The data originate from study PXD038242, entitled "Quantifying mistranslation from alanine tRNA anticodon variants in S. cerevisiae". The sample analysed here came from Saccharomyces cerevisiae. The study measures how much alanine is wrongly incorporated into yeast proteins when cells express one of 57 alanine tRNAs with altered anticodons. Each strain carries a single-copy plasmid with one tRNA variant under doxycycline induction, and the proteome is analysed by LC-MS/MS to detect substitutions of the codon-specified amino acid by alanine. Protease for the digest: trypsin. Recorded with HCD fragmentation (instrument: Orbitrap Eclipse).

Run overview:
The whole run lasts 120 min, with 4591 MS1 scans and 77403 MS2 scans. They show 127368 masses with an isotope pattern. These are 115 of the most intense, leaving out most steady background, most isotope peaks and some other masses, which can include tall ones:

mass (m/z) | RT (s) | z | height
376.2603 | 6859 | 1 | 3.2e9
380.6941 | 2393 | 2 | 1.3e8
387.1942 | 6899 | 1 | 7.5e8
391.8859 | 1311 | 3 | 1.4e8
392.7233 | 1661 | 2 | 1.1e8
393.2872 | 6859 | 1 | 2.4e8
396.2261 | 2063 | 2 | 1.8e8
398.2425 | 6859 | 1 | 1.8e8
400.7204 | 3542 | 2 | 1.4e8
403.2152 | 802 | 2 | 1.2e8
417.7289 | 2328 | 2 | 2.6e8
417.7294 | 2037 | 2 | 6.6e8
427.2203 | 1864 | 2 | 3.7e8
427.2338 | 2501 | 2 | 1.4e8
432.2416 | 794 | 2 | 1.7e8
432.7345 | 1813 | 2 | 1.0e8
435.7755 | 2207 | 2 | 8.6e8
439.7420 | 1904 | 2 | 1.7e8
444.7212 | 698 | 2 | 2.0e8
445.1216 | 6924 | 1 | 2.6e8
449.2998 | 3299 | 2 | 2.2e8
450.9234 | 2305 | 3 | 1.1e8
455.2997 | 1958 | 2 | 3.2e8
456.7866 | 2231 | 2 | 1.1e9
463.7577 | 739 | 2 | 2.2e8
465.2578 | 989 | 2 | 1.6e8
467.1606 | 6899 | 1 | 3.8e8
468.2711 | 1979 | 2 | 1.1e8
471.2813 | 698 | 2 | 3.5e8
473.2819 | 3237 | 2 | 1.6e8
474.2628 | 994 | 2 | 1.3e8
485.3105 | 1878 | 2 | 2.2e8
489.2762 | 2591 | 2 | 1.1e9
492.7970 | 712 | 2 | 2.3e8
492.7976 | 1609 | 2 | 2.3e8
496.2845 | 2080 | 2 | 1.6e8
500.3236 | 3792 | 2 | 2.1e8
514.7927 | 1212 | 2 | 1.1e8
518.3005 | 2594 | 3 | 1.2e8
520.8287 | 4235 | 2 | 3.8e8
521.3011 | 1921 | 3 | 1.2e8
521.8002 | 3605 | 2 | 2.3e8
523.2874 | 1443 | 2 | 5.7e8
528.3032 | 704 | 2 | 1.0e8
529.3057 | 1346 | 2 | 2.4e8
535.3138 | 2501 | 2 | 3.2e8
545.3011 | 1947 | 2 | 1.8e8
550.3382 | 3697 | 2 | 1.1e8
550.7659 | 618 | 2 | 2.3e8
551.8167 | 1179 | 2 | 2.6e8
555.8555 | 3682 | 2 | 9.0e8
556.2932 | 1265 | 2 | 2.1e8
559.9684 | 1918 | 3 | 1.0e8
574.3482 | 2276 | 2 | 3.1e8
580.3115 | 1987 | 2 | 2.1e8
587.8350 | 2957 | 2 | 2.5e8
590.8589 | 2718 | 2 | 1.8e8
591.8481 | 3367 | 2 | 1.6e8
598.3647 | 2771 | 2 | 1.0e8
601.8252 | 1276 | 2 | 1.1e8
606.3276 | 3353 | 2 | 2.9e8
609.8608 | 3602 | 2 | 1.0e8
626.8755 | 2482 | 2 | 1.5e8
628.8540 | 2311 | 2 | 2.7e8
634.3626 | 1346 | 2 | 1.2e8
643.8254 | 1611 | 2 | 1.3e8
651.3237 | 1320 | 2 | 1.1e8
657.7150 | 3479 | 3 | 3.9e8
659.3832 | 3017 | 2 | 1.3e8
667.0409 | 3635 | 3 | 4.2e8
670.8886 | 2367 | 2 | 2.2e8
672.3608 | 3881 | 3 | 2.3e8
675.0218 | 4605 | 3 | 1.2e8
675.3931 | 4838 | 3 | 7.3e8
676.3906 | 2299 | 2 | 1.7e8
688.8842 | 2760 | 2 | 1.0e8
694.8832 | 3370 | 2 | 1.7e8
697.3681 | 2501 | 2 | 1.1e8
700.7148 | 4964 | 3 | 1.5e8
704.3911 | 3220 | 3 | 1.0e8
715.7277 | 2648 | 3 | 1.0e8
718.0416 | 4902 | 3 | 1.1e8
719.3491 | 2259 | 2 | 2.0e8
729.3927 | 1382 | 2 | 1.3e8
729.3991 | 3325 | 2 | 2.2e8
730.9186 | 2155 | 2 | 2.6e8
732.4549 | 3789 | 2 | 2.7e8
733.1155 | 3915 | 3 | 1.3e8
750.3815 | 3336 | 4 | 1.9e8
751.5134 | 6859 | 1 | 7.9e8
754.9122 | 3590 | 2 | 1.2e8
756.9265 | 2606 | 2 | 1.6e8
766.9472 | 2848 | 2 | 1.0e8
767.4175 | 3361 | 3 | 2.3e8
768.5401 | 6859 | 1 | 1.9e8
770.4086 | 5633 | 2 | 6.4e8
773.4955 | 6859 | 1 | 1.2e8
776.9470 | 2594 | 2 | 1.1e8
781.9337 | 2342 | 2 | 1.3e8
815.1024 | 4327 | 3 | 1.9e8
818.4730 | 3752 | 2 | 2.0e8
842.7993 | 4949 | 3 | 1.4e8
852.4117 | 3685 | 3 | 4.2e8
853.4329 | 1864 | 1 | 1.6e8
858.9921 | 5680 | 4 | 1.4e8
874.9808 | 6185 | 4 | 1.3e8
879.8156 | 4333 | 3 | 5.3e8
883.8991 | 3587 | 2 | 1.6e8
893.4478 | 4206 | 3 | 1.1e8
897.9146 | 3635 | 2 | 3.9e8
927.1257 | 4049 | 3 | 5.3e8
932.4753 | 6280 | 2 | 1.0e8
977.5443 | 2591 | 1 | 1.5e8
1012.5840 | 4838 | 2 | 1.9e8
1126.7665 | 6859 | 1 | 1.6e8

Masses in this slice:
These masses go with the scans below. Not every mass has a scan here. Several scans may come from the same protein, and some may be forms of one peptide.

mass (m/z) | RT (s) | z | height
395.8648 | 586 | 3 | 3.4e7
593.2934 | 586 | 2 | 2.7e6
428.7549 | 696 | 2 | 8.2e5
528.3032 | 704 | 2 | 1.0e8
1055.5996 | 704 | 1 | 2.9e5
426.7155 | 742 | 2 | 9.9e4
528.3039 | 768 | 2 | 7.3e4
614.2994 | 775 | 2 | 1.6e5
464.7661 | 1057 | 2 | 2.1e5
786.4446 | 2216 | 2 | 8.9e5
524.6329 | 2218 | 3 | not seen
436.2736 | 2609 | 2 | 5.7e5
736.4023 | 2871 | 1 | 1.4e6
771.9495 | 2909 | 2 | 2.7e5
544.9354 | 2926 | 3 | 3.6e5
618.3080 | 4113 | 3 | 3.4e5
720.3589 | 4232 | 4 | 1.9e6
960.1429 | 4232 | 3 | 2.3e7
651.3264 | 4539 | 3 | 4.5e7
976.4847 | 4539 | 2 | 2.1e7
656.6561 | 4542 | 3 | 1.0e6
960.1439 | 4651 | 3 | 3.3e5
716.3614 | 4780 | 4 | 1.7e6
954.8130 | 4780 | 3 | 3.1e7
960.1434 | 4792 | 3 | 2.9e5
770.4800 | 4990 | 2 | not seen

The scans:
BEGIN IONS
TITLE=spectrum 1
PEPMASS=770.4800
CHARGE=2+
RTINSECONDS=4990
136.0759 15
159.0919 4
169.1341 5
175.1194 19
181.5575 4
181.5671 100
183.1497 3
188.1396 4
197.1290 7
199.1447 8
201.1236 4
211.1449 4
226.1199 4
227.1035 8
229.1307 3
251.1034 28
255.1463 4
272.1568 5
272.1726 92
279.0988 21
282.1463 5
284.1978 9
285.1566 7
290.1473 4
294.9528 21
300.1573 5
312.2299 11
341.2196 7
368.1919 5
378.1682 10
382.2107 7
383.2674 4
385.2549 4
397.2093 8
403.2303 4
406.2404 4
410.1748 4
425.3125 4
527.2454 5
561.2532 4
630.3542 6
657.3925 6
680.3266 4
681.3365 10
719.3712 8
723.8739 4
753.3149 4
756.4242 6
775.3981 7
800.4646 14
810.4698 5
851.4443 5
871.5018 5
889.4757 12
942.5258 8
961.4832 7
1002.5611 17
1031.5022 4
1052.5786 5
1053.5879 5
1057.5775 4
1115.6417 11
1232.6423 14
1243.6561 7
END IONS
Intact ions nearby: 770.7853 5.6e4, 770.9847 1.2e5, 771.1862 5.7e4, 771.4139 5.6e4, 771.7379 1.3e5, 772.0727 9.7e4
Peak assignments:
m/z 175.12: y1
m/z 719.37: y6
m/z 889.48: y7
m/z 1002.56: y8
m/z 1115.64: y9
m/z 199.14: b2
m/z 312.23: b3
m/z 425.31: b4
Candidates, best first:
1. VVLLILK(ac)TNDLTR	90%
Source protein: ABC1 family protein MCP2 (MCP2, Q06567)

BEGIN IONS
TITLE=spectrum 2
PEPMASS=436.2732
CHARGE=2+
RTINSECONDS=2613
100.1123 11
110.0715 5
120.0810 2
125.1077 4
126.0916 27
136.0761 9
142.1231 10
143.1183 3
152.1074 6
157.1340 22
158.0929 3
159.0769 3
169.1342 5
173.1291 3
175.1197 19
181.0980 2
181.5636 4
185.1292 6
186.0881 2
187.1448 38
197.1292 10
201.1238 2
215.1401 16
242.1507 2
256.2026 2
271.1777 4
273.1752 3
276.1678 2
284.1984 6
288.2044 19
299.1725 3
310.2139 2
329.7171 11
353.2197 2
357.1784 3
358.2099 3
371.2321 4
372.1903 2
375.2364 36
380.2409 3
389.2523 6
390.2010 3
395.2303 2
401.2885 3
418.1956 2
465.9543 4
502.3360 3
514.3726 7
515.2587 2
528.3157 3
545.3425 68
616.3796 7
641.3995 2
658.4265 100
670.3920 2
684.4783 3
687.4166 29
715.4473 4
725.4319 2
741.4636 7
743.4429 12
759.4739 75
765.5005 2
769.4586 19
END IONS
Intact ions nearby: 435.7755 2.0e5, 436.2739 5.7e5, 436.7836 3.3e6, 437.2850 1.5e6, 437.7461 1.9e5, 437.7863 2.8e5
Peak assignments:
m/z 175.12: y1
m/z 276.17: y2
m/z 389.25: y3
m/z 502.34: y4
m/z 616.38: y5
m/z 687.42: y6
m/z 185.13: b2
m/z 158.09: y1-NH3
m/z 670.39: y6-NH3
m/z 157.13: a2
Candidates, best first:
1. AIANILTR	90%
Source protein: Uncharacterized trans-sulfuration enzyme YHR112C (YHR112C, P38716)

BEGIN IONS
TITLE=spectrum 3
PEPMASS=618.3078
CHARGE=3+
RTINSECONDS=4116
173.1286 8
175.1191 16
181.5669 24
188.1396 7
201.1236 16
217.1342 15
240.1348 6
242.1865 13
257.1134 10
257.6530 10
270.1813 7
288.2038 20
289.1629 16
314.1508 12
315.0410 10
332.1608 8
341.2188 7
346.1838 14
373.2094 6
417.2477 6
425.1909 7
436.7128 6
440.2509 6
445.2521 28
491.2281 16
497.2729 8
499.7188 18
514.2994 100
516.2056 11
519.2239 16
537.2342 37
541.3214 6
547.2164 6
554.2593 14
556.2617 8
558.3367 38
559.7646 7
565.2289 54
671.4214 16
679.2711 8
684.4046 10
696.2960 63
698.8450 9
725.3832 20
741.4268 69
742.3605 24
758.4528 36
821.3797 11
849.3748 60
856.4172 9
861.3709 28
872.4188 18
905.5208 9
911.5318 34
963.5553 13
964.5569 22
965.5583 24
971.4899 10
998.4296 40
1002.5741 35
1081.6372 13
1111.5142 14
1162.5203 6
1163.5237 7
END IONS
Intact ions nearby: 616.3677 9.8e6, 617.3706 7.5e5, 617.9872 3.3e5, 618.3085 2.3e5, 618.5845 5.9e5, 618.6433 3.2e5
Peak assignments:
m/z 175.12: y1
m/z 289.16: y2
m/z 861.37: y7
m/z 998.43: y8
m/z 499.72: y8^2+
m/z 1111.51: y9
m/z 556.26: y9^2+
m/z 698.85: y12^2+
m/z 742.36: y13^2+
m/z 856.42: y15^2+
m/z 257.11: b2
Candidates, best first:
1. (ac)-VDLSTALIHGDDK(ac)DNR	99%
Source protein: Uncharacterized trans-sulfuration enzyme YHR112C (YHR112C, P38716)

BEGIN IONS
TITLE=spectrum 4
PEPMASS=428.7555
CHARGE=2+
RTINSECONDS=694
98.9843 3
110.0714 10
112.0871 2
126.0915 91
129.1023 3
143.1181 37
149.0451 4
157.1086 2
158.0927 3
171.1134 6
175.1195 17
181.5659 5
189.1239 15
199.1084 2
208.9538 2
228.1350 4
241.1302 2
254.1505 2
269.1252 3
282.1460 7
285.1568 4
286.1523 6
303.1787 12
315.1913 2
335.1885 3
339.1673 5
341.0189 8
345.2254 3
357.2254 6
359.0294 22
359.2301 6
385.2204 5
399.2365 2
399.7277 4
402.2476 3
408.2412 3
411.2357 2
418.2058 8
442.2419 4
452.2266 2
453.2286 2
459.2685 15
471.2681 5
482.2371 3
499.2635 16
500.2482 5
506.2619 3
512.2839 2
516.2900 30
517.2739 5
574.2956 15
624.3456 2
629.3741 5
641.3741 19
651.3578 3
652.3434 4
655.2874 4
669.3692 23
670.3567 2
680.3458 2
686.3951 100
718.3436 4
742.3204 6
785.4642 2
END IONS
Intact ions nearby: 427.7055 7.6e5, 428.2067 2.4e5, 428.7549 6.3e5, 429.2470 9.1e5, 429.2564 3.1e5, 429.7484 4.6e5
Peak assignments:
m/z 175.12: y1
m/z 345.23: y2
m/z 459.27: y3
m/z 629.37: y4
m/z 315.19: y4^2+
m/z 686.40: y5
m/z 785.46: y6
m/z 171.11: b2
m/z 228.14: b3
m/z 512.28: b5
m/z 157.11: y1-H2O
m/z 158.09: y1-NH3
m/z 442.24: y3-NH3
m/z 669.37: y5-NH3
m/z 335.19: y5-NH3^2+
m/z 143.12: a2
m/z 112.09: immonium R-NH3
m/z 126.09: immonium K(ac)-NH3
Candidates, best first:
1. AVGK(ac)NK(ac)R	90%
Source protein: Small ribosomal subunit protein eS1B (RPS1B, P23248) (or a close relative)

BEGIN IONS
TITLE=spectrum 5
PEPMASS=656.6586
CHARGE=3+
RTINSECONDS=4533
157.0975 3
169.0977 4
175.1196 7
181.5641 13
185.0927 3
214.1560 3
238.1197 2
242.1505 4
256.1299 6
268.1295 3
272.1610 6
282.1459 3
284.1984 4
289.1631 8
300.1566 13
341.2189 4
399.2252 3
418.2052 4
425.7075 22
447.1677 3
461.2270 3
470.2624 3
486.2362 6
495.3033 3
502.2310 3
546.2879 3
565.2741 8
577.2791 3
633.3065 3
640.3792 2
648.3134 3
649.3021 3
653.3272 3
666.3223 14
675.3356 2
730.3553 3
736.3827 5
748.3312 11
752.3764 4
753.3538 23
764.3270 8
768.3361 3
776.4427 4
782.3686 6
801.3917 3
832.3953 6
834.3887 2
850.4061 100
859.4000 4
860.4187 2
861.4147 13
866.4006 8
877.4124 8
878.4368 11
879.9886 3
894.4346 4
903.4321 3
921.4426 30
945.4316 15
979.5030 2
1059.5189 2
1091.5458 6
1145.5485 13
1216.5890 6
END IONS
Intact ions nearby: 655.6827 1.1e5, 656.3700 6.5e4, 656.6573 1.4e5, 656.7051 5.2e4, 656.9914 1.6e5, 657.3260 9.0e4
Peak assignments:
m/z 175.12: y1
m/z 289.16: y2
m/z 418.21: y3
m/z 565.27: y4
m/z 666.32: y5
m/z 753.35: y6
m/z 850.41: y7
m/z 425.71: y7^2+
m/z 921.44: y8
m/z 461.23: y8^2+
m/z 648.31: y5-H2O
m/z 649.30: y5-NH3
m/z 832.40: y7-H2O
m/z 903.43: y8-H2O
m/z 801.39: b6-H2O
m/z 157.10: internal-PS-CO
m/z 169.10: internal-AP
m/z 185.09: internal-PS
m/z 238.12: internal-APS-H2O
m/z 256.13: internal-APS
m/z 272.16: internal-K(succ)A-CO
m/z 300.16: internal-K(succ)A
Candidates, best first:
1. KEWFDIK(succ)APSTFENR	80%
2. K(succ)EWFDIKAPSTFENR	10%
Source protein: Small ribosomal subunit protein eS1B (RPS1B, P23248) (or a close relative)

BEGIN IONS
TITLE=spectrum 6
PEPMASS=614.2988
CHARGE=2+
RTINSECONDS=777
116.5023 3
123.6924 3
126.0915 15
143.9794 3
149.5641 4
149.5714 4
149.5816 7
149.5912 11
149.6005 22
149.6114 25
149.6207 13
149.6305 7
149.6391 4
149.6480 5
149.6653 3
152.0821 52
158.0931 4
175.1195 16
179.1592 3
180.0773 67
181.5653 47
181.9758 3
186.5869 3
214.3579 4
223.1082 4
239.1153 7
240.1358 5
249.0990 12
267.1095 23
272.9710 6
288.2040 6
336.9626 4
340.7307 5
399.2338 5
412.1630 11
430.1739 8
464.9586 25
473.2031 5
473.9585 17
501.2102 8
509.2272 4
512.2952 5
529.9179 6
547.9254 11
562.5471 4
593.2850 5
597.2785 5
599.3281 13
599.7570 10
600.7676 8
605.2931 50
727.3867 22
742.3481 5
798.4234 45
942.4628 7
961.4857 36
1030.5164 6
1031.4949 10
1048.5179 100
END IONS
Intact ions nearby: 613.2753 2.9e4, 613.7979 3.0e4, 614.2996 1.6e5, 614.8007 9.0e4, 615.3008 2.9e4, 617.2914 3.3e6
Peak assignments:
m/z 175.12: y1
m/z 288.20: y2
m/z 512.30: y4
m/z 599.33: y5
m/z 727.39: y6
m/z 798.42: y7
m/z 961.49: y8
m/z 1048.52: y9
m/z 180.08: b1
m/z 267.11: b2
m/z 430.17: b3
m/z 501.21: b4
m/z 158.09: y1-NH3
m/z 1030.52: y9-H2O
m/z 1031.49: y9-NH3
m/z 249.10: b2-H2O
m/z 412.16: b3-H2O
m/z 152.08: a1
m/z 239.12: a2
m/z 605.29: prec-H2O^2+
Candidates, best first:
1. (ac)-HSYAQSSHIR	75%
Source protein: Small ribosomal subunit protein eS1B (RPS1B, P23248) (or a close relative), if the peptide is right

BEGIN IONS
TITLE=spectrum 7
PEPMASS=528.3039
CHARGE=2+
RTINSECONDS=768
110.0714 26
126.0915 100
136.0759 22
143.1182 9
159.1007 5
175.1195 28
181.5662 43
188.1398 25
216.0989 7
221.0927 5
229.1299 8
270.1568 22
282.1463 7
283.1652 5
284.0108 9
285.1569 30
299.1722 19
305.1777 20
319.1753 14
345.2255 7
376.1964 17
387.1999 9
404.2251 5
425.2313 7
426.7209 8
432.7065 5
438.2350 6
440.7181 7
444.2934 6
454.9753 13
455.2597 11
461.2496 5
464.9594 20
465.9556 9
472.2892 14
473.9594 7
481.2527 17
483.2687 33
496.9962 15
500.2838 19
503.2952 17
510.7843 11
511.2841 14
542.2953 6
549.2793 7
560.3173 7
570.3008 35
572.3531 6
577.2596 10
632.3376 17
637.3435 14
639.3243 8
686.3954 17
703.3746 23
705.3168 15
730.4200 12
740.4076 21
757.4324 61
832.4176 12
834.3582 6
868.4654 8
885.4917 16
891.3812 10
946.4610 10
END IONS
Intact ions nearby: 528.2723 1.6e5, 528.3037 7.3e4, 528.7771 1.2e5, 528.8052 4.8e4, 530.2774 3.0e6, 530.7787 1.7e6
Peak assignments:
m/z 175.12: y1
m/z 345.23: y2
m/z 444.29: y3
m/z 572.35: y4
m/z 686.40: y5
m/z 757.43: y6
m/z 885.49: y7
m/z 299.17: b2
m/z 740.41: y6-NH3
m/z 868.47: y7-NH3
m/z 282.15: b2-NH3
m/z 143.12: a1
m/z 126.09: immonium K(ac)-NH3
Candidates, best first:
1. K(ac)QANQVK(ac)R	90%
Source protein: Small ribosomal subunit protein eS1B (RPS1B, P23248) (or a close relative)

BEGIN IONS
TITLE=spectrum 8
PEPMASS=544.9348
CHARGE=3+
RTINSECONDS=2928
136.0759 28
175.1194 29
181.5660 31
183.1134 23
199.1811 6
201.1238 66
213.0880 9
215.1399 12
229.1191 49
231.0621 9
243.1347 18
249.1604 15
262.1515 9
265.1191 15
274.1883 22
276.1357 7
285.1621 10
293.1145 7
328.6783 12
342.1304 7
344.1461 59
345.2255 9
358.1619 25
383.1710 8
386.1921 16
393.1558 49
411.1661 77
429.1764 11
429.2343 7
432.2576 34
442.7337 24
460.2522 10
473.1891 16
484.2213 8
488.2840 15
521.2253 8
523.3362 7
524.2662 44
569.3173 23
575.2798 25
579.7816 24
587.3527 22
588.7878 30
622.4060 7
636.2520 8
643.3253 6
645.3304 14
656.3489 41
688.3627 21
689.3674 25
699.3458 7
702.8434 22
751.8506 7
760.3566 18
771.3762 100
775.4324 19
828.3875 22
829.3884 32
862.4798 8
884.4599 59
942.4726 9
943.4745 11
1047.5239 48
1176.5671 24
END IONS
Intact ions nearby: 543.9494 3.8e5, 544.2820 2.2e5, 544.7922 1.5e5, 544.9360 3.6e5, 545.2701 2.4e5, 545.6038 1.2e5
Peak assignments:
m/z 175.12: y1
m/z 262.15: y2
m/z 432.26: y4
m/z 569.32: y5
m/z 285.16: y5^2+
m/z 656.35: y6
m/z 328.68: y6^2+
m/z 771.38: y7
m/z 386.19: y7^2+
m/z 884.46: y8
m/z 442.73: y8^2+
m/z 1047.52: y9
m/z 524.27: y9^2+
m/z 1176.57: y10
m/z 588.79: y10^2+
m/z 645.33: y11^2+
m/z 702.84: y12^2+
m/z 760.36: y13^2+
m/z 229.12: b2
m/z 344.15: b3
m/z 579.78: y10-H2O^2+
m/z 751.85: y13-NH3^2+
m/z 201.12: a2
m/z 215.14: internal-LE-CO
m/z 231.06: internal-DD
m/z 243.13: internal-LE
m/z 265.12: internal-EY-CO
m/z 293.11: internal-EY
m/z 358.16: internal-DLE
m/z 473.19: internal-DDLE
m/z 521.23: internal-DLEY
m/z 136.08: immonium Y
Candidates, best first:
1. LDDLEYIDSHGISR	99%
Source protein: ABC1 family protein MCP2 (MCP2, Q06567)

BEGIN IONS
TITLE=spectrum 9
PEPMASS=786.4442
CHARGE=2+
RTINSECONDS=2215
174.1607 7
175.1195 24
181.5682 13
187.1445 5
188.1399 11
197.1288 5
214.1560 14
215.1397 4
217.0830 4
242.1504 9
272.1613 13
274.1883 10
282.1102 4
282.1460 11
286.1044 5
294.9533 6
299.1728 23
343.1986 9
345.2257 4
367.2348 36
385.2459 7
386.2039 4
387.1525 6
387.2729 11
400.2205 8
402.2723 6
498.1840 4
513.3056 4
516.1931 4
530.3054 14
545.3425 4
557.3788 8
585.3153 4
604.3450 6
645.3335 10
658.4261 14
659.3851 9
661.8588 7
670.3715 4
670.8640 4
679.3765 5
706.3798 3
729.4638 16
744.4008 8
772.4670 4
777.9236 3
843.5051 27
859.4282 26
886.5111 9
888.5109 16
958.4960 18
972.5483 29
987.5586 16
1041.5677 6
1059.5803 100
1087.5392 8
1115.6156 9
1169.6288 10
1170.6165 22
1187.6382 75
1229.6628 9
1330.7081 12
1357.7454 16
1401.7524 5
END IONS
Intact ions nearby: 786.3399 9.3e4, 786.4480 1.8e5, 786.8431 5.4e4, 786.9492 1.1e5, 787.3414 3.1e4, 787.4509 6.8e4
Peak assignments:
m/z 175.12: y1
m/z 274.19: y2
m/z 387.27: y3
m/z 557.38: y4
m/z 658.43: y5
m/z 729.46: y6
m/z 843.51: y7
m/z 972.55: y8
m/z 1059.58: y9
m/z 1187.64: y10
m/z 1357.75: y11
m/z 679.38: y11^2+
m/z 215.14: b2
m/z 385.25: b3
m/z 513.31: b4
m/z 1041.57: y9-H2O
m/z 1169.63: y10-H2O
m/z 1170.62: y10-NH3
m/z 585.32: y10-H2O^2+
m/z 670.37: y11-H2O^2+
m/z 670.86: y11-NH3^2+
m/z 197.13: b2-H2O
m/z 367.23: b3-H2O
m/z 187.14: a2
m/z 777.92: prec-NH3^2+
m/z 217.08: internal-SE
m/z 272.16: internal-TK(ac)
m/z 299.17: internal-K(ac)Q
m/z 343.20: internal-ATK(ac)
m/z 386.20: internal-K(ac)QS
m/z 400.22: internal-TK(ac)Q
Candidates, best first:
1. ITK(ac)QSENATK(ac)LVR	90%
Source protein: Uncharacterized trans-sulfuration enzyme YHR112C (YHR112C, P38716)

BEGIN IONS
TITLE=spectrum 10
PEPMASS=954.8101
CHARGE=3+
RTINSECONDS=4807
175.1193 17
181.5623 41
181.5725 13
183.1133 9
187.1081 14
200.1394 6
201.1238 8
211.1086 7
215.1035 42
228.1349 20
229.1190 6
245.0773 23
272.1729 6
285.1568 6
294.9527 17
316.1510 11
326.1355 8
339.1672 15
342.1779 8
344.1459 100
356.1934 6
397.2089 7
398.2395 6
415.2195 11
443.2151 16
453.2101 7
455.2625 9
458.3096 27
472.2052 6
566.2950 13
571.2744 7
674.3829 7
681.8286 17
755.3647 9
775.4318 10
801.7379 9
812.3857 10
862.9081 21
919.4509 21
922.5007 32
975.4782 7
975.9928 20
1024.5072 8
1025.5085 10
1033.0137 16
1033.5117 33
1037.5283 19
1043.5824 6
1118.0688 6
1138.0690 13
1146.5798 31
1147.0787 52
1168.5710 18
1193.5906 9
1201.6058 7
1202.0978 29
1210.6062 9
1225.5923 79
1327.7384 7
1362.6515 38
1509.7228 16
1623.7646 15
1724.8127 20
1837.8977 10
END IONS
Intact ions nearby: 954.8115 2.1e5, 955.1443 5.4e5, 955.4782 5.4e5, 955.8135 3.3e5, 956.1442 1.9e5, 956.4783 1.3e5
Peak assignments:
m/z 175.12: y1
m/z 458.31: y3
m/z 674.38: y5
m/z 775.43: y6
m/z 922.50: y7
m/z 1037.53: y8
m/z 1168.57: y9
m/z 1225.59: y10
m/z 1362.65: y11
m/z 681.83: y11^2+
m/z 1509.72: y12
m/z 755.36: y12^2+
m/z 1623.76: y13
m/z 812.39: y13^2+
m/z 1724.81: y14
m/z 862.91: y14^2+
m/z 1837.90: y15
m/z 919.45: y15^2+
m/z 975.99: y16^2+
m/z 1033.01: y17^2+
m/z 1118.07: y18^2+
m/z 1146.58: y19^2+
m/z 1210.61: y20^2+
m/z 215.10: b2
m/z 344.15: b3
m/z 443.22: b4
m/z 571.27: b5
m/z 1024.51: y17-NH3^2+
m/z 1138.07: y19-NH3^2+
m/z 1201.61: y20-H2O^2+
m/z 1202.10: y20-NH3^2+
m/z 326.14: b3-H2O
m/z 187.11: a2
m/z 316.15: a3
m/z 415.22: a4
m/z 200.14: internal-VQ-CO
m/z 201.12: internal-EV-CO
m/z 211.11: internal-EV-H2O
m/z 228.13: internal-VQ
m/z 229.12: internal-EV
m/z 245.08: internal-DE
m/z 285.16: internal-K(ac)N
m/z 342.18: internal-GK(ac)N
m/z 356.19: internal-QGK(ac)
m/z 398.24: internal-K(ac)NL
m/z 455.26: internal-VQGK(ac)
m/z 472.21: internal-DEVQ
m/z 1033.51: y17^2+ M+1
m/z 1147.08: y19^2+ M+1
Candidates, best first:
1. VDEVQGK(ac)NLLTNFHGMDFTTDK(ac)LR	90%
Source protein: Small ribosomal subunit protein eS1B (RPS1B, P23248) (or a close relative)

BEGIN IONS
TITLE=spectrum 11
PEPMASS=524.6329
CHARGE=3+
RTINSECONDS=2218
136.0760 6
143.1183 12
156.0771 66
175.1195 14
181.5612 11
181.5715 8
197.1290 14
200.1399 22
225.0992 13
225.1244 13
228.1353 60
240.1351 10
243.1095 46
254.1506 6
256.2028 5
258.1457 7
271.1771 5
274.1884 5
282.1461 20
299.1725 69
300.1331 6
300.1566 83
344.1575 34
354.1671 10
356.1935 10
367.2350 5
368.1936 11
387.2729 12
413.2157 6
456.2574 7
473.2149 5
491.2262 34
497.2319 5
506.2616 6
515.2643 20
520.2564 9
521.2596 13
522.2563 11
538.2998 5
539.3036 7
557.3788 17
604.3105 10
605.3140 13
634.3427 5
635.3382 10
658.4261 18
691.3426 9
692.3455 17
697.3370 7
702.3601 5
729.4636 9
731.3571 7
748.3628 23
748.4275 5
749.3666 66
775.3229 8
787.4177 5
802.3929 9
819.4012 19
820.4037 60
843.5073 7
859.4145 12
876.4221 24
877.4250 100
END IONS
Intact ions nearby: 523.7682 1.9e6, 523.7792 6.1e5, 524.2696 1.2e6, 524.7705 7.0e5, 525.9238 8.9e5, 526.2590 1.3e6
Peak assignments:
m/z 175.12: y1
m/z 274.19: y2
m/z 387.27: y3
m/z 557.38: y4
m/z 658.43: y5
m/z 729.46: y6
m/z 843.51: y7
m/z 197.13: b2-H2O
m/z 367.24: b3-H2O
m/z 143.12: immonium K(ac)
Candidates, best first:
1. ITK(ac)QSENATK(ac)LVR	40%
Source protein: Uncharacterized trans-sulfuration enzyme YHR112C (YHR112C, P38716), if the peptide is right

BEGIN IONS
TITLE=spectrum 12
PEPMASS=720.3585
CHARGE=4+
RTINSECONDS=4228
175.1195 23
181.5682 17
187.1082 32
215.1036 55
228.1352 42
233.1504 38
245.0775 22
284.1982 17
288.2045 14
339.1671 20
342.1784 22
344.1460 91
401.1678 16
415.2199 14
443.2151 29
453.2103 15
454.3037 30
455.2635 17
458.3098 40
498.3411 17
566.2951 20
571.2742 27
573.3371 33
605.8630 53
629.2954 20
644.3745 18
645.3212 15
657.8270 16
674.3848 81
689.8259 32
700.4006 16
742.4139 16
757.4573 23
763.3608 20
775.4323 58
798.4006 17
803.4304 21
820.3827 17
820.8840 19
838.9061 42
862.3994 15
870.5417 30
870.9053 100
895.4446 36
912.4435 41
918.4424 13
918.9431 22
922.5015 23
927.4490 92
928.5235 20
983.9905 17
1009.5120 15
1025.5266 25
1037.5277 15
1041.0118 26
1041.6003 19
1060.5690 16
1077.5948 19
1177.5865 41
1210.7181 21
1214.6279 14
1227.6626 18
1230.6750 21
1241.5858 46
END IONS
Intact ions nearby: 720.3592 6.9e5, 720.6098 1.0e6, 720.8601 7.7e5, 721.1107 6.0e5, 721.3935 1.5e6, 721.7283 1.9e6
Compared with scan 10, the neutral mass is about 16.00 Da heavier. Shared peaks include scan 10's b4, b5, y1, y3, y5, y6, y7 and y8. Shifted by that mass, divided by the ion's charge: that scan's y10 to 1241.59, y11^2+ to 689.83, y12^2+ to 763.36, y13^2+ to 820.38, y14^2+ to 870.91.
Peak assignments:
m/z 175.12: y1
m/z 288.20: y2
m/z 458.31: y3
m/z 573.34: y4
m/z 674.38: y5
m/z 775.43: y6
m/z 922.50: y7
m/z 1037.53: y8
m/z 1241.59: y10
m/z 689.83: y11^2+
m/z 763.36: y12^2+
m/z 820.38: y13^2+
m/z 870.91: y14^2+
m/z 927.45: y15^2+
m/z 983.99: y16^2+
m/z 1041.01: y17^2+
m/z 215.10: b2
m/z 344.15: b3
m/z 443.22: b4
m/z 571.27: b5
m/z 798.40: b7
m/z 912.44: b8
m/z 1025.53: b9
m/z 1177.59: y10-CH4SO
m/z 657.83: y11-CH4SO^2+
m/z 838.91: y14-CH4SO^2+
m/z 862.40: y14-NH3^2+
m/z 895.44: y15-CH4SO^2+
m/z 918.44: y15-H2O^2+
m/z 918.94: y15-NH3^2+
m/z 187.11: a2
m/z 415.22: a4
m/z 228.14: internal-VQ
m/z 245.08: internal-DE
m/z 284.20: internal-K(ac)L
m/z 342.18: internal-GK(ac)N
m/z 455.26: internal-VQGK(ac)
m/z 820.88: y13^2+ M+1
Candidates, best first:
1. VDEVQGK(ac)NLLTNFHGM(ox)DFTTDK(ac)LR	90%
Source protein: Small ribosomal subunit protein eS1B (RPS1B, P23248) (or a close relative)

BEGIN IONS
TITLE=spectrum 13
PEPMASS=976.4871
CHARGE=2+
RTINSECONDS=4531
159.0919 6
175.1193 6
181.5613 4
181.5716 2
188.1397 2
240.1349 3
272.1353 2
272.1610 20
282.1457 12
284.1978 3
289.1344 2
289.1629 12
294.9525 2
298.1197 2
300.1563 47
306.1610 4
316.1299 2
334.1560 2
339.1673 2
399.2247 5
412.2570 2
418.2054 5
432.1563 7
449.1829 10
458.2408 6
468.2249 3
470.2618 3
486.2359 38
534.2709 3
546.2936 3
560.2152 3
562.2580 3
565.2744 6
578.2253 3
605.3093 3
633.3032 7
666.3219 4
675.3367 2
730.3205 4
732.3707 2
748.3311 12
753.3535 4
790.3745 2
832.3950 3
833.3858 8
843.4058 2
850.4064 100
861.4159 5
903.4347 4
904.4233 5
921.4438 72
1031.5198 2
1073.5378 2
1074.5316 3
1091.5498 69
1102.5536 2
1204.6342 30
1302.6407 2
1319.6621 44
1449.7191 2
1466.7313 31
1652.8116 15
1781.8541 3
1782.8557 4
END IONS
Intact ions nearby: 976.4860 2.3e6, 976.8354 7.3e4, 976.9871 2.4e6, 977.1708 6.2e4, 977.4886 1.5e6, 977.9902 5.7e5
Peak assignments:
m/z 175.12: y1
m/z 289.16: y2
m/z 418.21: y3
m/z 565.27: y4
m/z 666.32: y5
m/z 753.35: y6
m/z 850.41: y7
m/z 921.44: y8
m/z 1091.55: y9
m/z 1204.63: y10
m/z 1319.66: y11
m/z 1466.73: y12
m/z 1652.81: y13
m/z 1781.85: y14
m/z 300.16: b2
m/z 486.24: b3
m/z 633.30: b4
m/z 748.33: b5
m/z 861.42: b6
m/z 1031.52: b7
m/z 1102.55: b8
m/z 272.14: y2-NH3
m/z 833.39: y7-NH3
m/z 903.43: y8-H2O
m/z 904.42: y8-NH3
m/z 1073.54: y9-H2O
m/z 1074.53: y9-NH3
m/z 1302.64: y11-NH3
m/z 282.15: b2-H2O
m/z 468.22: b3-H2O
m/z 730.32: b5-H2O
m/z 843.41: b6-H2O
m/z 272.16: a2
m/z 458.24: a3
m/z 605.31: a4
m/z 284.20: internal-IK(ac)
m/z 298.12: internal-EW-H2O
m/z 306.16: internal-WF-CO
m/z 316.13: internal-EW
m/z 334.16: internal-WF
m/z 399.22: internal-DIK(ac)
m/z 449.18: internal-WFD
m/z 470.26: internal-DIK(ac)A
m/z 546.29: internal-FDIK(ac)
m/z 578.23: internal-EWFD
m/z 159.09: immonium W
m/z 1782.86: y14 M+1
Candidates, best first:
1. K(ac)EWFDIK(ac)APSTFENR	90%
Source protein: Small ribosomal subunit protein eS1B (RPS1B, P23248) (or a close relative)

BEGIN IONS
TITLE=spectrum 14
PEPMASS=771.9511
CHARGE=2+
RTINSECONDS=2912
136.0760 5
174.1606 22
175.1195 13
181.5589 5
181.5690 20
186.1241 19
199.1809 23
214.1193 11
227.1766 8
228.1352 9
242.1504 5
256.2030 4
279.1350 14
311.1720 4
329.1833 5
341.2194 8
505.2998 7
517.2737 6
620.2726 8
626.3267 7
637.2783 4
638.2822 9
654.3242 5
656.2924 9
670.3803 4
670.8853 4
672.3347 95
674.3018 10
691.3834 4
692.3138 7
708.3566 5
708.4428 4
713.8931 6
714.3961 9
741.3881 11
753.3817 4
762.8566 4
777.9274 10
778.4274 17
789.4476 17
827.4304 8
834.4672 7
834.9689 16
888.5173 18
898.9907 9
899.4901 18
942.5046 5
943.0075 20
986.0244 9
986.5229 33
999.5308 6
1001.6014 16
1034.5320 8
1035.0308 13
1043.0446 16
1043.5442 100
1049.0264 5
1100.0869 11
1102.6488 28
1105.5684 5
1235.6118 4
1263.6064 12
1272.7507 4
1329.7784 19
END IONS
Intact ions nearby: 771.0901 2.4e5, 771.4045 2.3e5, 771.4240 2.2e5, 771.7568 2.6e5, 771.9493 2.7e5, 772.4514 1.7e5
Peak assignments:
m/z 505.30: y5
m/z 789.45: y7
m/z 888.52: y8
m/z 1001.60: y9
m/z 1102.65: y10
m/z 1272.75: y11
m/z 1329.78: y12
m/z 214.12: b2
m/z 186.12: a2
Candidates, best first:
1. NVGK(ac)TLVNK(ac)STGLK	80%
2. NVGK(ac)TLVNKSTGLK(ac)	10%
Source protein: Small ribosomal subunit protein eS1B (RPS1B, P23248) (or a close relative)

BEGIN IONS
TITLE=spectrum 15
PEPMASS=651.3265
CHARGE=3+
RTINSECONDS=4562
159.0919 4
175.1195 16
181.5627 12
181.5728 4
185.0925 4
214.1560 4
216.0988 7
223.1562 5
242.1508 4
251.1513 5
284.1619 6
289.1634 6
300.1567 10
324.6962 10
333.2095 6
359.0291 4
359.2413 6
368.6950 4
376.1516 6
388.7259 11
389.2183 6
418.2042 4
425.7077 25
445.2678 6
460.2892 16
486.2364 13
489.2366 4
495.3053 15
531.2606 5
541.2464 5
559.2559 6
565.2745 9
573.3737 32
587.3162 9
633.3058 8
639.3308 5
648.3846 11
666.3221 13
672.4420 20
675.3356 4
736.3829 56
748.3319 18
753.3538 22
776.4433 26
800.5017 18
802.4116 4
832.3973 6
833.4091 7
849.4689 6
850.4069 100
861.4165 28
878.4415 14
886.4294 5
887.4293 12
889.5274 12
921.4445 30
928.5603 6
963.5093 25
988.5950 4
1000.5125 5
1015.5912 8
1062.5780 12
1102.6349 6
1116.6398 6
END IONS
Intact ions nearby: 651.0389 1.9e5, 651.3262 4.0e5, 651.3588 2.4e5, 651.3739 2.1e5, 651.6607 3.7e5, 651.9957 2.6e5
The same neutral mass as scan 13, at another charge. The peaks in common include scan 13's y1, y2, y3, y4, y5, y6, y7 and y8.
Peak assignments:
m/z 175.12: y1
m/z 289.16: y2
m/z 418.20: y3
m/z 565.27: y4
m/z 666.32: y5
m/z 753.35: y6
m/z 850.41: y7
m/z 425.71: y7^2+
m/z 921.44: y8
m/z 300.16: b2
m/z 486.24: b3
m/z 633.31: b4
m/z 748.33: b5
m/z 861.42: b6
m/z 159.09: immonium W
Candidates, best first:
1. K(ac)EWFDIK(ac)APSTFENR	90%
Source protein: Small ribosomal subunit protein eS1B (RPS1B, P23248) (or a close relative)

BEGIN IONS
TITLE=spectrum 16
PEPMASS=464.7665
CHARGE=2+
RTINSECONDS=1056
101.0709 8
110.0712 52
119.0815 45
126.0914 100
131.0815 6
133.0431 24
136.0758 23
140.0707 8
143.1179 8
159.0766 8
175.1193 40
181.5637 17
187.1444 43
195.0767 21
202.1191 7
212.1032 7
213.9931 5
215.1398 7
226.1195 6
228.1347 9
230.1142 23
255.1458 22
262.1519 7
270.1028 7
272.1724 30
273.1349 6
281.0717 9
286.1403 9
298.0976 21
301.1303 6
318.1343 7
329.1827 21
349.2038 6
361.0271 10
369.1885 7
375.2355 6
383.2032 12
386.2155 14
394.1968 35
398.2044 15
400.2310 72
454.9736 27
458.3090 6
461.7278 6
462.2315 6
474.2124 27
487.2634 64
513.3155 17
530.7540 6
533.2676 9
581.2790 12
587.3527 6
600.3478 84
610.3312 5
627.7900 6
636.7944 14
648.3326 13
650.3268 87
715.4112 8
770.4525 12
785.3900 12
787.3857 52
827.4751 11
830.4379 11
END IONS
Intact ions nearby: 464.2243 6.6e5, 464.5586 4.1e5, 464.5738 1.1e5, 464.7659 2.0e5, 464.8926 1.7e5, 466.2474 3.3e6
Peak assignments:
m/z 175.12: y1
m/z 400.23: y3
m/z 513.32: y4
m/z 600.35: y5
m/z 770.45: y6
m/z 827.48: y7
m/z 159.08: b2
m/z 329.18: b3
m/z 383.20: y3-NH3
m/z 398.20: b4-H2O
m/z 131.08: a2
m/z 101.07: immonium Q
m/z 126.09: immonium K(ac)-NH3
m/z 143.12: immonium K(ac)
Candidates, best first:
1. TGK(ac)SIPQR	98%
Source protein: ABC1 family protein MCP2 (MCP2, Q06567)
Apparently also in the isolation window: TQTLC(cam)HYTNPR [z=3] - b2 230.11, y2 272.17, y3 386.22, y4 487.26, y5 650.33, y6 787.39

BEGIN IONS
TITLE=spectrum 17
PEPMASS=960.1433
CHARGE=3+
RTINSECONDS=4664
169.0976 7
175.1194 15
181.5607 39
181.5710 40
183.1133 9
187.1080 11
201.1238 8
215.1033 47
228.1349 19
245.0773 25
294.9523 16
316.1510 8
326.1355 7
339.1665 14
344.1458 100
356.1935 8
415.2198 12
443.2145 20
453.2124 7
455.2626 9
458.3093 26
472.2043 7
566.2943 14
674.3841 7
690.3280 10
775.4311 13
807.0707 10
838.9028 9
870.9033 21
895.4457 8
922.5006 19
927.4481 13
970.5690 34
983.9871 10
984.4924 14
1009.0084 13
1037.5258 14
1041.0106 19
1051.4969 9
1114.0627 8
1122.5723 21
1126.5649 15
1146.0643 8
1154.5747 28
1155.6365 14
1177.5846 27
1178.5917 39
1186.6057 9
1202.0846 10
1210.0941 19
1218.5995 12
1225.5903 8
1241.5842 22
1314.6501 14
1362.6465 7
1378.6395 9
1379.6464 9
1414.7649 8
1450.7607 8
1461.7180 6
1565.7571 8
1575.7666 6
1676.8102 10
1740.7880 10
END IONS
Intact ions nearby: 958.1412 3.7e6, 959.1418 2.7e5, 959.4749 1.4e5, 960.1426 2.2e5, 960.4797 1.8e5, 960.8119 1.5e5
Same neutral mass as scan 12, in a different charge state, but 7 min later. Recurring here: scan 12's y6, y7, y8, y10, y14^2+, y15^2+, y16^2+ and y17^2+.
Peak assignments:
m/z 175.12: y1
m/z 458.31: y3
m/z 674.38: y5
m/z 775.43: y6
m/z 922.50: y7
m/z 1037.53: y8
m/z 1241.58: y10
m/z 1378.64: y11
m/z 1740.79: y14
m/z 870.90: y14^2+
m/z 927.45: y15^2+
m/z 983.99: y16^2+
m/z 1041.01: y17^2+
m/z 1154.57: y19^2+
m/z 1218.60: y20^2+
m/z 215.10: b2
m/z 344.15: b3
m/z 443.21: b4
m/z 1177.58: y10-CH4SO
m/z 1314.65: y11-CH4SO
m/z 1461.72: y12-CH4SO
m/z 1575.77: y13-CH4SO
m/z 1676.81: y14-CH4SO
m/z 838.90: y14-CH4SO^2+
m/z 895.45: y15-CH4SO^2+
m/z 1009.01: y17-CH4SO^2+
m/z 1122.57: y19-CH4SO^2+
m/z 1146.06: y19-NH3^2+
m/z 1186.61: y20-CH4SO^2+
m/z 1210.09: y20-NH3^2+
m/z 326.14: b3-H2O
m/z 187.11: a2
m/z 316.15: a3
m/z 415.22: a4
m/z 228.13: internal-VQ
m/z 245.08: internal-DE
m/z 356.19: internal-QGK(ac)
m/z 455.26: internal-VQGK(ac)
m/z 472.20: internal-DEVQ
m/z 984.49: y16^2+ M+1
m/z 1178.59: y10-CH4SO M+1
m/z 1379.65: y11 M+1
Candidates, best first:
1. VDEVQGK(ac)NLLTNFHGM(ox)DFTTDK(ac)LR	90%
Source protein: Small ribosomal subunit protein eS1B (RPS1B, P23248) (or a close relative)

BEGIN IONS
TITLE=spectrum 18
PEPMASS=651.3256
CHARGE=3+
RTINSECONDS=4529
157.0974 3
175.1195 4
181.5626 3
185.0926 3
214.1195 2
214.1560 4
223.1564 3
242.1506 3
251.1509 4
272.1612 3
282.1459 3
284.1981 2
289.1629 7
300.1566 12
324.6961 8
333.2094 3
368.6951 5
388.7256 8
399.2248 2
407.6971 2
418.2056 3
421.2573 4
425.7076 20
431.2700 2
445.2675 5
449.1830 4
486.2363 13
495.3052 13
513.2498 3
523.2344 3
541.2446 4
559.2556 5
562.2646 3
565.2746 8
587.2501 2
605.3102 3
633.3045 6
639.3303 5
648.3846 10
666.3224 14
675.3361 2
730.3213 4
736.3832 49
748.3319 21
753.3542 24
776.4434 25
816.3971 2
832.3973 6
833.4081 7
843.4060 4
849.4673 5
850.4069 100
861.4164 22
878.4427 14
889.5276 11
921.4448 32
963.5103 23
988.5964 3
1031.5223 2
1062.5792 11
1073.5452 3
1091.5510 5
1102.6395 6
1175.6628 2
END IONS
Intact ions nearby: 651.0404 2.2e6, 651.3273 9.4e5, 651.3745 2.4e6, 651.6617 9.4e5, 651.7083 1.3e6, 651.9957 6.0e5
The same precursor as scan 15. The peaks in common include scan 15's y2, y3, y4, y5, y6, y7, y7^2+ and y8.
Peak assignments:
m/z 175.12: y1
m/z 289.16: y2
m/z 418.21: y3
m/z 565.27: y4
m/z 666.32: y5
m/z 753.35: y6
m/z 850.41: y7
m/z 425.71: y7^2+
m/z 921.44: y8
m/z 1091.55: y9
m/z 300.16: b2
m/z 486.24: b3
m/z 633.30: b4
m/z 748.33: b5
m/z 861.42: b6
m/z 1031.52: b7
m/z 1073.55: y9-H2O
m/z 282.15: b2-H2O
m/z 730.32: b5-H2O
m/z 843.41: b6-H2O
m/z 272.16: a2
m/z 605.31: a4
m/z 157.10: internal-PS-CO
m/z 185.09: internal-PS
m/z 214.16: internal-K(ac)A-CO
m/z 242.15: internal-K(ac)A
m/z 284.20: internal-IK(ac)
m/z 399.22: internal-DIK(ac)
m/z 449.18: internal-WFD
m/z 562.26: internal-WFDI
Candidates, best first:
1. K(ac)EWFDIK(ac)APSTFENR	85%
Source protein: Small ribosomal subunit protein eS1B (RPS1B, P23248) (or a close relative)

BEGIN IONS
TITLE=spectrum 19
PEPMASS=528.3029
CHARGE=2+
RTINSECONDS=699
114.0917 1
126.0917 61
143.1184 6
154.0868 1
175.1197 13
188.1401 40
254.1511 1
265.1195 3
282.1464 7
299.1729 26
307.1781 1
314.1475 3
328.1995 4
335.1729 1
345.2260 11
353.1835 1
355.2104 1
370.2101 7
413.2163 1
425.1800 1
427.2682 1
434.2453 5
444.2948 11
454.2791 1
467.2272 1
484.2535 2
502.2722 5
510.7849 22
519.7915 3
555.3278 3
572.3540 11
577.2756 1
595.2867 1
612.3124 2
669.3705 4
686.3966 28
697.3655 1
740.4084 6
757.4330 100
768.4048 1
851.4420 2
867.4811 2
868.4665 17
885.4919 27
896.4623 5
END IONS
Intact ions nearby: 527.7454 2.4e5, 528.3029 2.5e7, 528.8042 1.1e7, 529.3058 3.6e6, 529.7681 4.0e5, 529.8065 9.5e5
Same precursor as scan 7. Recurring here: scan 7's b2, y1, y2, y3, y4, y5, y6 and y7.
Peak assignments:
m/z 175.12: y1
m/z 345.23: y2
m/z 444.29: y3
m/z 572.35: y4
m/z 686.40: y5
m/z 757.43: y6
m/z 885.49: y7
m/z 299.17: b2
m/z 370.21: b3
m/z 484.25: b4
m/z 612.31: b5
m/z 328.20: y2-NH3
m/z 427.27: y3-NH3
m/z 555.33: y4-NH3
m/z 669.37: y5-NH3
m/z 740.41: y6-NH3
m/z 868.47: y7-NH3
m/z 282.15: b2-NH3
m/z 353.18: b3-NH3
m/z 467.23: b4-NH3
m/z 595.29: b5-NH3
m/z 143.12: a1
m/z 519.79: prec-NH3^2+
m/z 314.15: internal-QAN
m/z 413.22: internal-ANQV
m/z 126.09: immonium K(ac)-NH3
Candidates, best first:
1. K(ac)QANQVK(ac)R	90%
Source protein: Small ribosomal subunit protein eS1B (RPS1B, P23248) (or a close relative)

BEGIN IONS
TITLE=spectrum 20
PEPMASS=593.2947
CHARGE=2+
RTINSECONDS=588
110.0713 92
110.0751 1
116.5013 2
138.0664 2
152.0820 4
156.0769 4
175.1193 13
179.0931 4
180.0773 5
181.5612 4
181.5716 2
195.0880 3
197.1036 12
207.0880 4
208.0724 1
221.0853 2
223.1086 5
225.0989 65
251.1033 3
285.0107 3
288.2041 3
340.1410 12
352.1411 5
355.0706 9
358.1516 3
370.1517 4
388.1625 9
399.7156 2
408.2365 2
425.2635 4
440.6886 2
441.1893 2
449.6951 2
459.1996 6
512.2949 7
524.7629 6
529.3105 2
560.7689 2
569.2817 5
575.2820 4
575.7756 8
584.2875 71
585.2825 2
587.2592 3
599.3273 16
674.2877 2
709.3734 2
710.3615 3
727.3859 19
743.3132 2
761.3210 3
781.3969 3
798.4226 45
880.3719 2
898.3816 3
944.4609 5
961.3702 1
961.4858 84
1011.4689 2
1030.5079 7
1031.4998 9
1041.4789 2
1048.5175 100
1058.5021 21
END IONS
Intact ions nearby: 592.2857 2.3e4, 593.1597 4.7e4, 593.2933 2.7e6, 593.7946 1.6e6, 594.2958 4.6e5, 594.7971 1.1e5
Peak assignments:
m/z 175.12: y1
m/z 288.20: y2
m/z 425.26: y3
m/z 512.29: y4
m/z 599.33: y5
m/z 727.39: y6
m/z 798.42: y7
m/z 399.72: y7^2+
m/z 961.49: y8
m/z 1048.52: y9
m/z 524.76: y9^2+
m/z 225.10: b2
m/z 388.16: b3
m/z 459.20: b4
m/z 587.26: b5
m/z 674.29: b6
m/z 761.32: b7
m/z 898.38: b8
m/z 449.70: b8^2+
m/z 1011.47: b9
m/z 408.24: y3-NH3
m/z 709.37: y6-H2O
m/z 710.36: y6-NH3
m/z 781.40: y7-NH3
m/z 944.46: y8-NH3
m/z 1030.51: y9-H2O
m/z 1031.50: y9-NH3
m/z 207.09: b2-H2O
m/z 370.15: b3-H2O
m/z 441.19: b4-H2O
m/z 743.31: b7-H2O
m/z 880.37: b8-H2O
m/z 440.69: b8-H2O^2+
m/z 197.10: a2
m/z 584.29: prec-H2O^2+
m/z 223.11: internal-SY-CO
m/z 251.10: internal-SY
m/z 110.07: immonium H
Candidates, best first:
1. HSYAQSSHIR	99%
Source protein: Small ribosomal subunit protein eS1B (RPS1B, P23248) (or a close relative)

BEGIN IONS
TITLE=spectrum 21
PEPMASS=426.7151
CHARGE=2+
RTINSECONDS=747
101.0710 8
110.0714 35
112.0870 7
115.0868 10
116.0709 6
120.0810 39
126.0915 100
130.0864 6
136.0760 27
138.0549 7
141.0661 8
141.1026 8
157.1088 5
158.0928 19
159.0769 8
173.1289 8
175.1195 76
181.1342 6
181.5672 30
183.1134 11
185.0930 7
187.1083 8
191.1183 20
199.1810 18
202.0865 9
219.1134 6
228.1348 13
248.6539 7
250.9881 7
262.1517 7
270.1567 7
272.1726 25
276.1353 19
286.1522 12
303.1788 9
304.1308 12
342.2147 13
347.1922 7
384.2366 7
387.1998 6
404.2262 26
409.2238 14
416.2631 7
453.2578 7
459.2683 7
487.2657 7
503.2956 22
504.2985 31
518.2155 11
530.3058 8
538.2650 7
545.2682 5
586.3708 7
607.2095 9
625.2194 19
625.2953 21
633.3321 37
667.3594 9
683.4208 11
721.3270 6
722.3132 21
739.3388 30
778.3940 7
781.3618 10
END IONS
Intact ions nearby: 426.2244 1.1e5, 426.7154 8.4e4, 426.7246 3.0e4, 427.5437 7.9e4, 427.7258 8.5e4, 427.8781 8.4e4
Peak assignments:
m/z 175.12: y1
m/z 409.22: y3
m/z 538.27: y4
m/z 625.30: y5
m/z 739.34: y6
m/z 228.13: b2
m/z 157.11: y1-H2O
m/z 158.09: y1-NH3
m/z 721.33: y6-H2O
m/z 722.31: y6-NH3
m/z 112.09: immonium R-NH3
m/z 136.08: immonium Y
Candidates, best first:
1. INSEYAR	99%
Source protein: ABC1 family protein MCP2 (MCP2, Q06567)

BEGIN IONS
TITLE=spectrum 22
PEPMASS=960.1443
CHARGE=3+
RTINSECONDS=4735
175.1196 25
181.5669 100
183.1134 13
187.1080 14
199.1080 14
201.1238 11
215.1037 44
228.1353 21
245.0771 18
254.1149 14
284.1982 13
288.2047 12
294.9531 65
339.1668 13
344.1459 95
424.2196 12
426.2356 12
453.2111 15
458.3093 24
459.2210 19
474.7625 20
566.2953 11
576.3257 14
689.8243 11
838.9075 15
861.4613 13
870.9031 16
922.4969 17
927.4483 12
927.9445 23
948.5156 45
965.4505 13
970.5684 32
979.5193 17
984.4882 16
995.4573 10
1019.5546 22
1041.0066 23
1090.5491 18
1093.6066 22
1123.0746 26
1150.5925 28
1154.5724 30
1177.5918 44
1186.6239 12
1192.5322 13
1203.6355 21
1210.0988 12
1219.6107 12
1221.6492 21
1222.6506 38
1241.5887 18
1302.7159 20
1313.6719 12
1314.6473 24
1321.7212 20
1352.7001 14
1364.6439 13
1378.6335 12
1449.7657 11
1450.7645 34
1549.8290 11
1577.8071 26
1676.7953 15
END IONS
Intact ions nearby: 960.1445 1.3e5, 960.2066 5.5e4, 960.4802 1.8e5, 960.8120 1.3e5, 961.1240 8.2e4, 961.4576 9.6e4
The same precursor as scan 17. The peaks in common include that scan's y3, y7, y10, y11, y14^2+, y15^2+, y17^2+ and y19^2+.
Peak assignments:
m/z 175.12: y1
m/z 288.20: y2
m/z 458.31: y3
m/z 922.50: y7
m/z 1241.59: y10
m/z 1378.63: y11
m/z 689.82: y11^2+
m/z 870.90: y14^2+
m/z 927.45: y15^2+
m/z 1041.01: y17^2+
m/z 1154.57: y19^2+
m/z 215.10: b2
m/z 344.15: b3
m/z 1177.59: y10-CH4SO
m/z 1314.65: y11-CH4SO
m/z 1676.80: y14-CH4SO
m/z 838.91: y14-CH4SO^2+
m/z 1210.10: y20-NH3^2+
m/z 1221.65: b11-H2O
m/z 1222.65: b11-NH3
m/z 187.11: a2
m/z 927.94: y15^2+ M+1
Candidates, best first:
1. VDEVQGK(ac)NLLTNFHGM(ox)DFTTDK(ac)LR	90%
Source protein: Small ribosomal subunit protein eS1B (RPS1B, P23248) (or a close relative)

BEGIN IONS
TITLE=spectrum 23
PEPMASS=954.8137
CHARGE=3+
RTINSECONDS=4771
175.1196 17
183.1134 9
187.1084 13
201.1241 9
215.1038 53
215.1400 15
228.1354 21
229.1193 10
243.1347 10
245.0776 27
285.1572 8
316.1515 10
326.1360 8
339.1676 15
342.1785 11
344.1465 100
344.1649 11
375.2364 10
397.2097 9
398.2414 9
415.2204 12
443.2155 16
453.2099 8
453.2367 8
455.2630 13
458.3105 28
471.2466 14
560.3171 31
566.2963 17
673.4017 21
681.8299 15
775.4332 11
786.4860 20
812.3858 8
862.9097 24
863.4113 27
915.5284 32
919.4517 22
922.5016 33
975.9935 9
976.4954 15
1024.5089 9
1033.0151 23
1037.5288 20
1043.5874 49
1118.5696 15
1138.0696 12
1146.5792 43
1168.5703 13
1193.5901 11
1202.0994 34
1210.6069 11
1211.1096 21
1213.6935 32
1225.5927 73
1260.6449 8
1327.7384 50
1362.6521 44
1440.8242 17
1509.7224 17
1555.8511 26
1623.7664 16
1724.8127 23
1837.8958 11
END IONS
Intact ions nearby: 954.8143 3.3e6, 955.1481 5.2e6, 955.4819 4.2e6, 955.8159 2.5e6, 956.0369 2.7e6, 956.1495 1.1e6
Same precursor as scan 10. Recurring here: scan 10's y14, y14^2+, y15, y15^2+, y16^2+, y17^2+, y19^2+ and y20^2+.
Peak assignments:
m/z 175.12: y1
m/z 458.31: y3
m/z 775.43: y6
m/z 922.50: y7
m/z 1037.53: y8
m/z 1168.57: y9
m/z 1225.59: y10
m/z 1362.65: y11
m/z 681.83: y11^2+
m/z 1509.72: y12
m/z 1623.77: y13
m/z 812.39: y13^2+
m/z 1724.81: y14
m/z 862.91: y14^2+
m/z 1837.90: y15
m/z 919.45: y15^2+
m/z 975.99: y16^2+
m/z 1033.02: y17^2+
m/z 1146.58: y19^2+
m/z 1210.61: y20^2+
m/z 215.10: b2
m/z 344.15: b3
m/z 443.22: b4
m/z 453.24: y7-NH3^2+
m/z 1024.51: y17-NH3^2+
m/z 1138.07: y19-NH3^2+
m/z 1202.10: y20-NH3^2+
m/z 326.14: b3-H2O
m/z 187.11: a2
m/z 316.15: a3
m/z 415.22: a4
m/z 201.12: internal-EV-CO
m/z 215.14: internal-LT
m/z 228.14: internal-VQ
m/z 229.12: internal-EV
m/z 245.08: internal-DE
m/z 285.16: internal-K(ac)N
m/z 342.18: internal-GK(ac)N
m/z 398.24: internal-K(ac)NL
m/z 455.26: internal-VQGK(ac)
m/z 863.41: y14^2+ M+1
m/z 976.50: y16^2+ M+1
m/z 1211.11: y20^2+ M+1
Candidates, best first:
1. VDEVQGK(ac)NLLTNFHGMDFTTDK(ac)LR	90%
Source protein: Small ribosomal subunit protein eS1B (RPS1B, P23248) (or a close relative)

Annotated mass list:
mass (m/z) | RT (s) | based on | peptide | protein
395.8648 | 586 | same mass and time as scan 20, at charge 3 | HSYAQSSHIR | RPS1B (or a close relative)
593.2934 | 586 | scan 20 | HSYAQSSHIR | RPS1B (or a close relative)
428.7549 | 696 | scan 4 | AVGK(ac)NK(ac)R | RPS1B (or a close relative)
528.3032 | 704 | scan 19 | K(ac)QANQVK(ac)R | RPS1B (or a close relative)
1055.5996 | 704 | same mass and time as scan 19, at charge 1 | K(ac)QANQVK(ac)R | RPS1B (or a close relative)
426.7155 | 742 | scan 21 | INSEYAR | MCP2
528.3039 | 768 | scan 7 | K(ac)QANQVK(ac)R | RPS1B (or a close relative)
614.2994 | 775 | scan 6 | (ac)-HSYAQSSHIR (uncertain) | RPS1B (or a close relative), if the peptide is right
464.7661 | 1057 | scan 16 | TGK(ac)SIPQR | MCP2
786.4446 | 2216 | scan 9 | ITK(ac)QSENATK(ac)LVR | YHR112C
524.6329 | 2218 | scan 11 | ITK(ac)QSENATK(ac)LVR (only a guess) | YHR112C, if the peptide is right
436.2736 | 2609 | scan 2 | AIANILTR | YHR112C
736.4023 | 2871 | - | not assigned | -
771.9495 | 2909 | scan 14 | NVGK(ac)TLVNK(ac)STGLK (site uncertain) | RPS1B (or a close relative)
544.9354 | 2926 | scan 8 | LDDLEYIDSHGISR | MCP2
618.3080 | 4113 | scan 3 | (ac)-VDLSTALIHGDDK(ac)DNR | YHR112C
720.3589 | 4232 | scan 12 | VDEVQGK(ac)NLLTNFHGM(ox)DFTTDK(ac)LR | RPS1B (or a close relative)
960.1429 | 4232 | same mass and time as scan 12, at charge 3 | VDEVQGK(ac)NLLTNFHGM(ox)DFTTDK(ac)LR | RPS1B (or a close relative)
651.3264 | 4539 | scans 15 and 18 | K(ac)EWFDIK(ac)APSTFENR | RPS1B (or a close relative)
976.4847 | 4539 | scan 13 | K(ac)EWFDIK(ac)APSTFENR | RPS1B (or a close relative)
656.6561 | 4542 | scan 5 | KEWFDIK(succ)APSTFENR (site uncertain) | RPS1B (or a close relative)
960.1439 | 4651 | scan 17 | VDEVQGK(ac)NLLTNFHGM(ox)DFTTDK(ac)LR | RPS1B (or a close relative)
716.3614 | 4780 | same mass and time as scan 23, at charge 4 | VDEVQGK(ac)NLLTNFHGMDFTTDK(ac)LR | RPS1B (or a close relative)
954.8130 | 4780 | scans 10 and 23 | VDEVQGK(ac)NLLTNFHGMDFTTDK(ac)LR | RPS1B (or a close relative)
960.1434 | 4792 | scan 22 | VDEVQGK(ac)NLLTNFHGM(ox)DFTTDK(ac)LR | RPS1B (or a close relative)
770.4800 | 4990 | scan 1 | VVLLILK(ac)TNDLTR | MCP2

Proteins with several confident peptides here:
- Scans 1, 8, 16 and 21: 4 peptides of ABC1 family protein MCP2 (MCP2, Q06567). These scans cover residues 21-28, 306-319, 473-485 and 520-526 of its 569 residues.
- Scans 2, 3 and 9: 3 peptides of Uncharacterized trans-sulfuration enzyme YHR112C (YHR112C, P38716). These scans cover residues 2-17, 112-119 and 252-264 of its 378 residues. Scan 11 may belong here too.
- Scans 4, 5, 7, 10, 12, 13, 14, 15, 17, 18, 19, 20, 22 and 23: 6 peptides of Small ribosomal subunit protein eS1B (RPS1B, P23248). These scans cover residues 2-8, 27-55, 88-111 and 145-162 of its 255 residues. Each could also come from a close relative. Scan 6 may belong here too.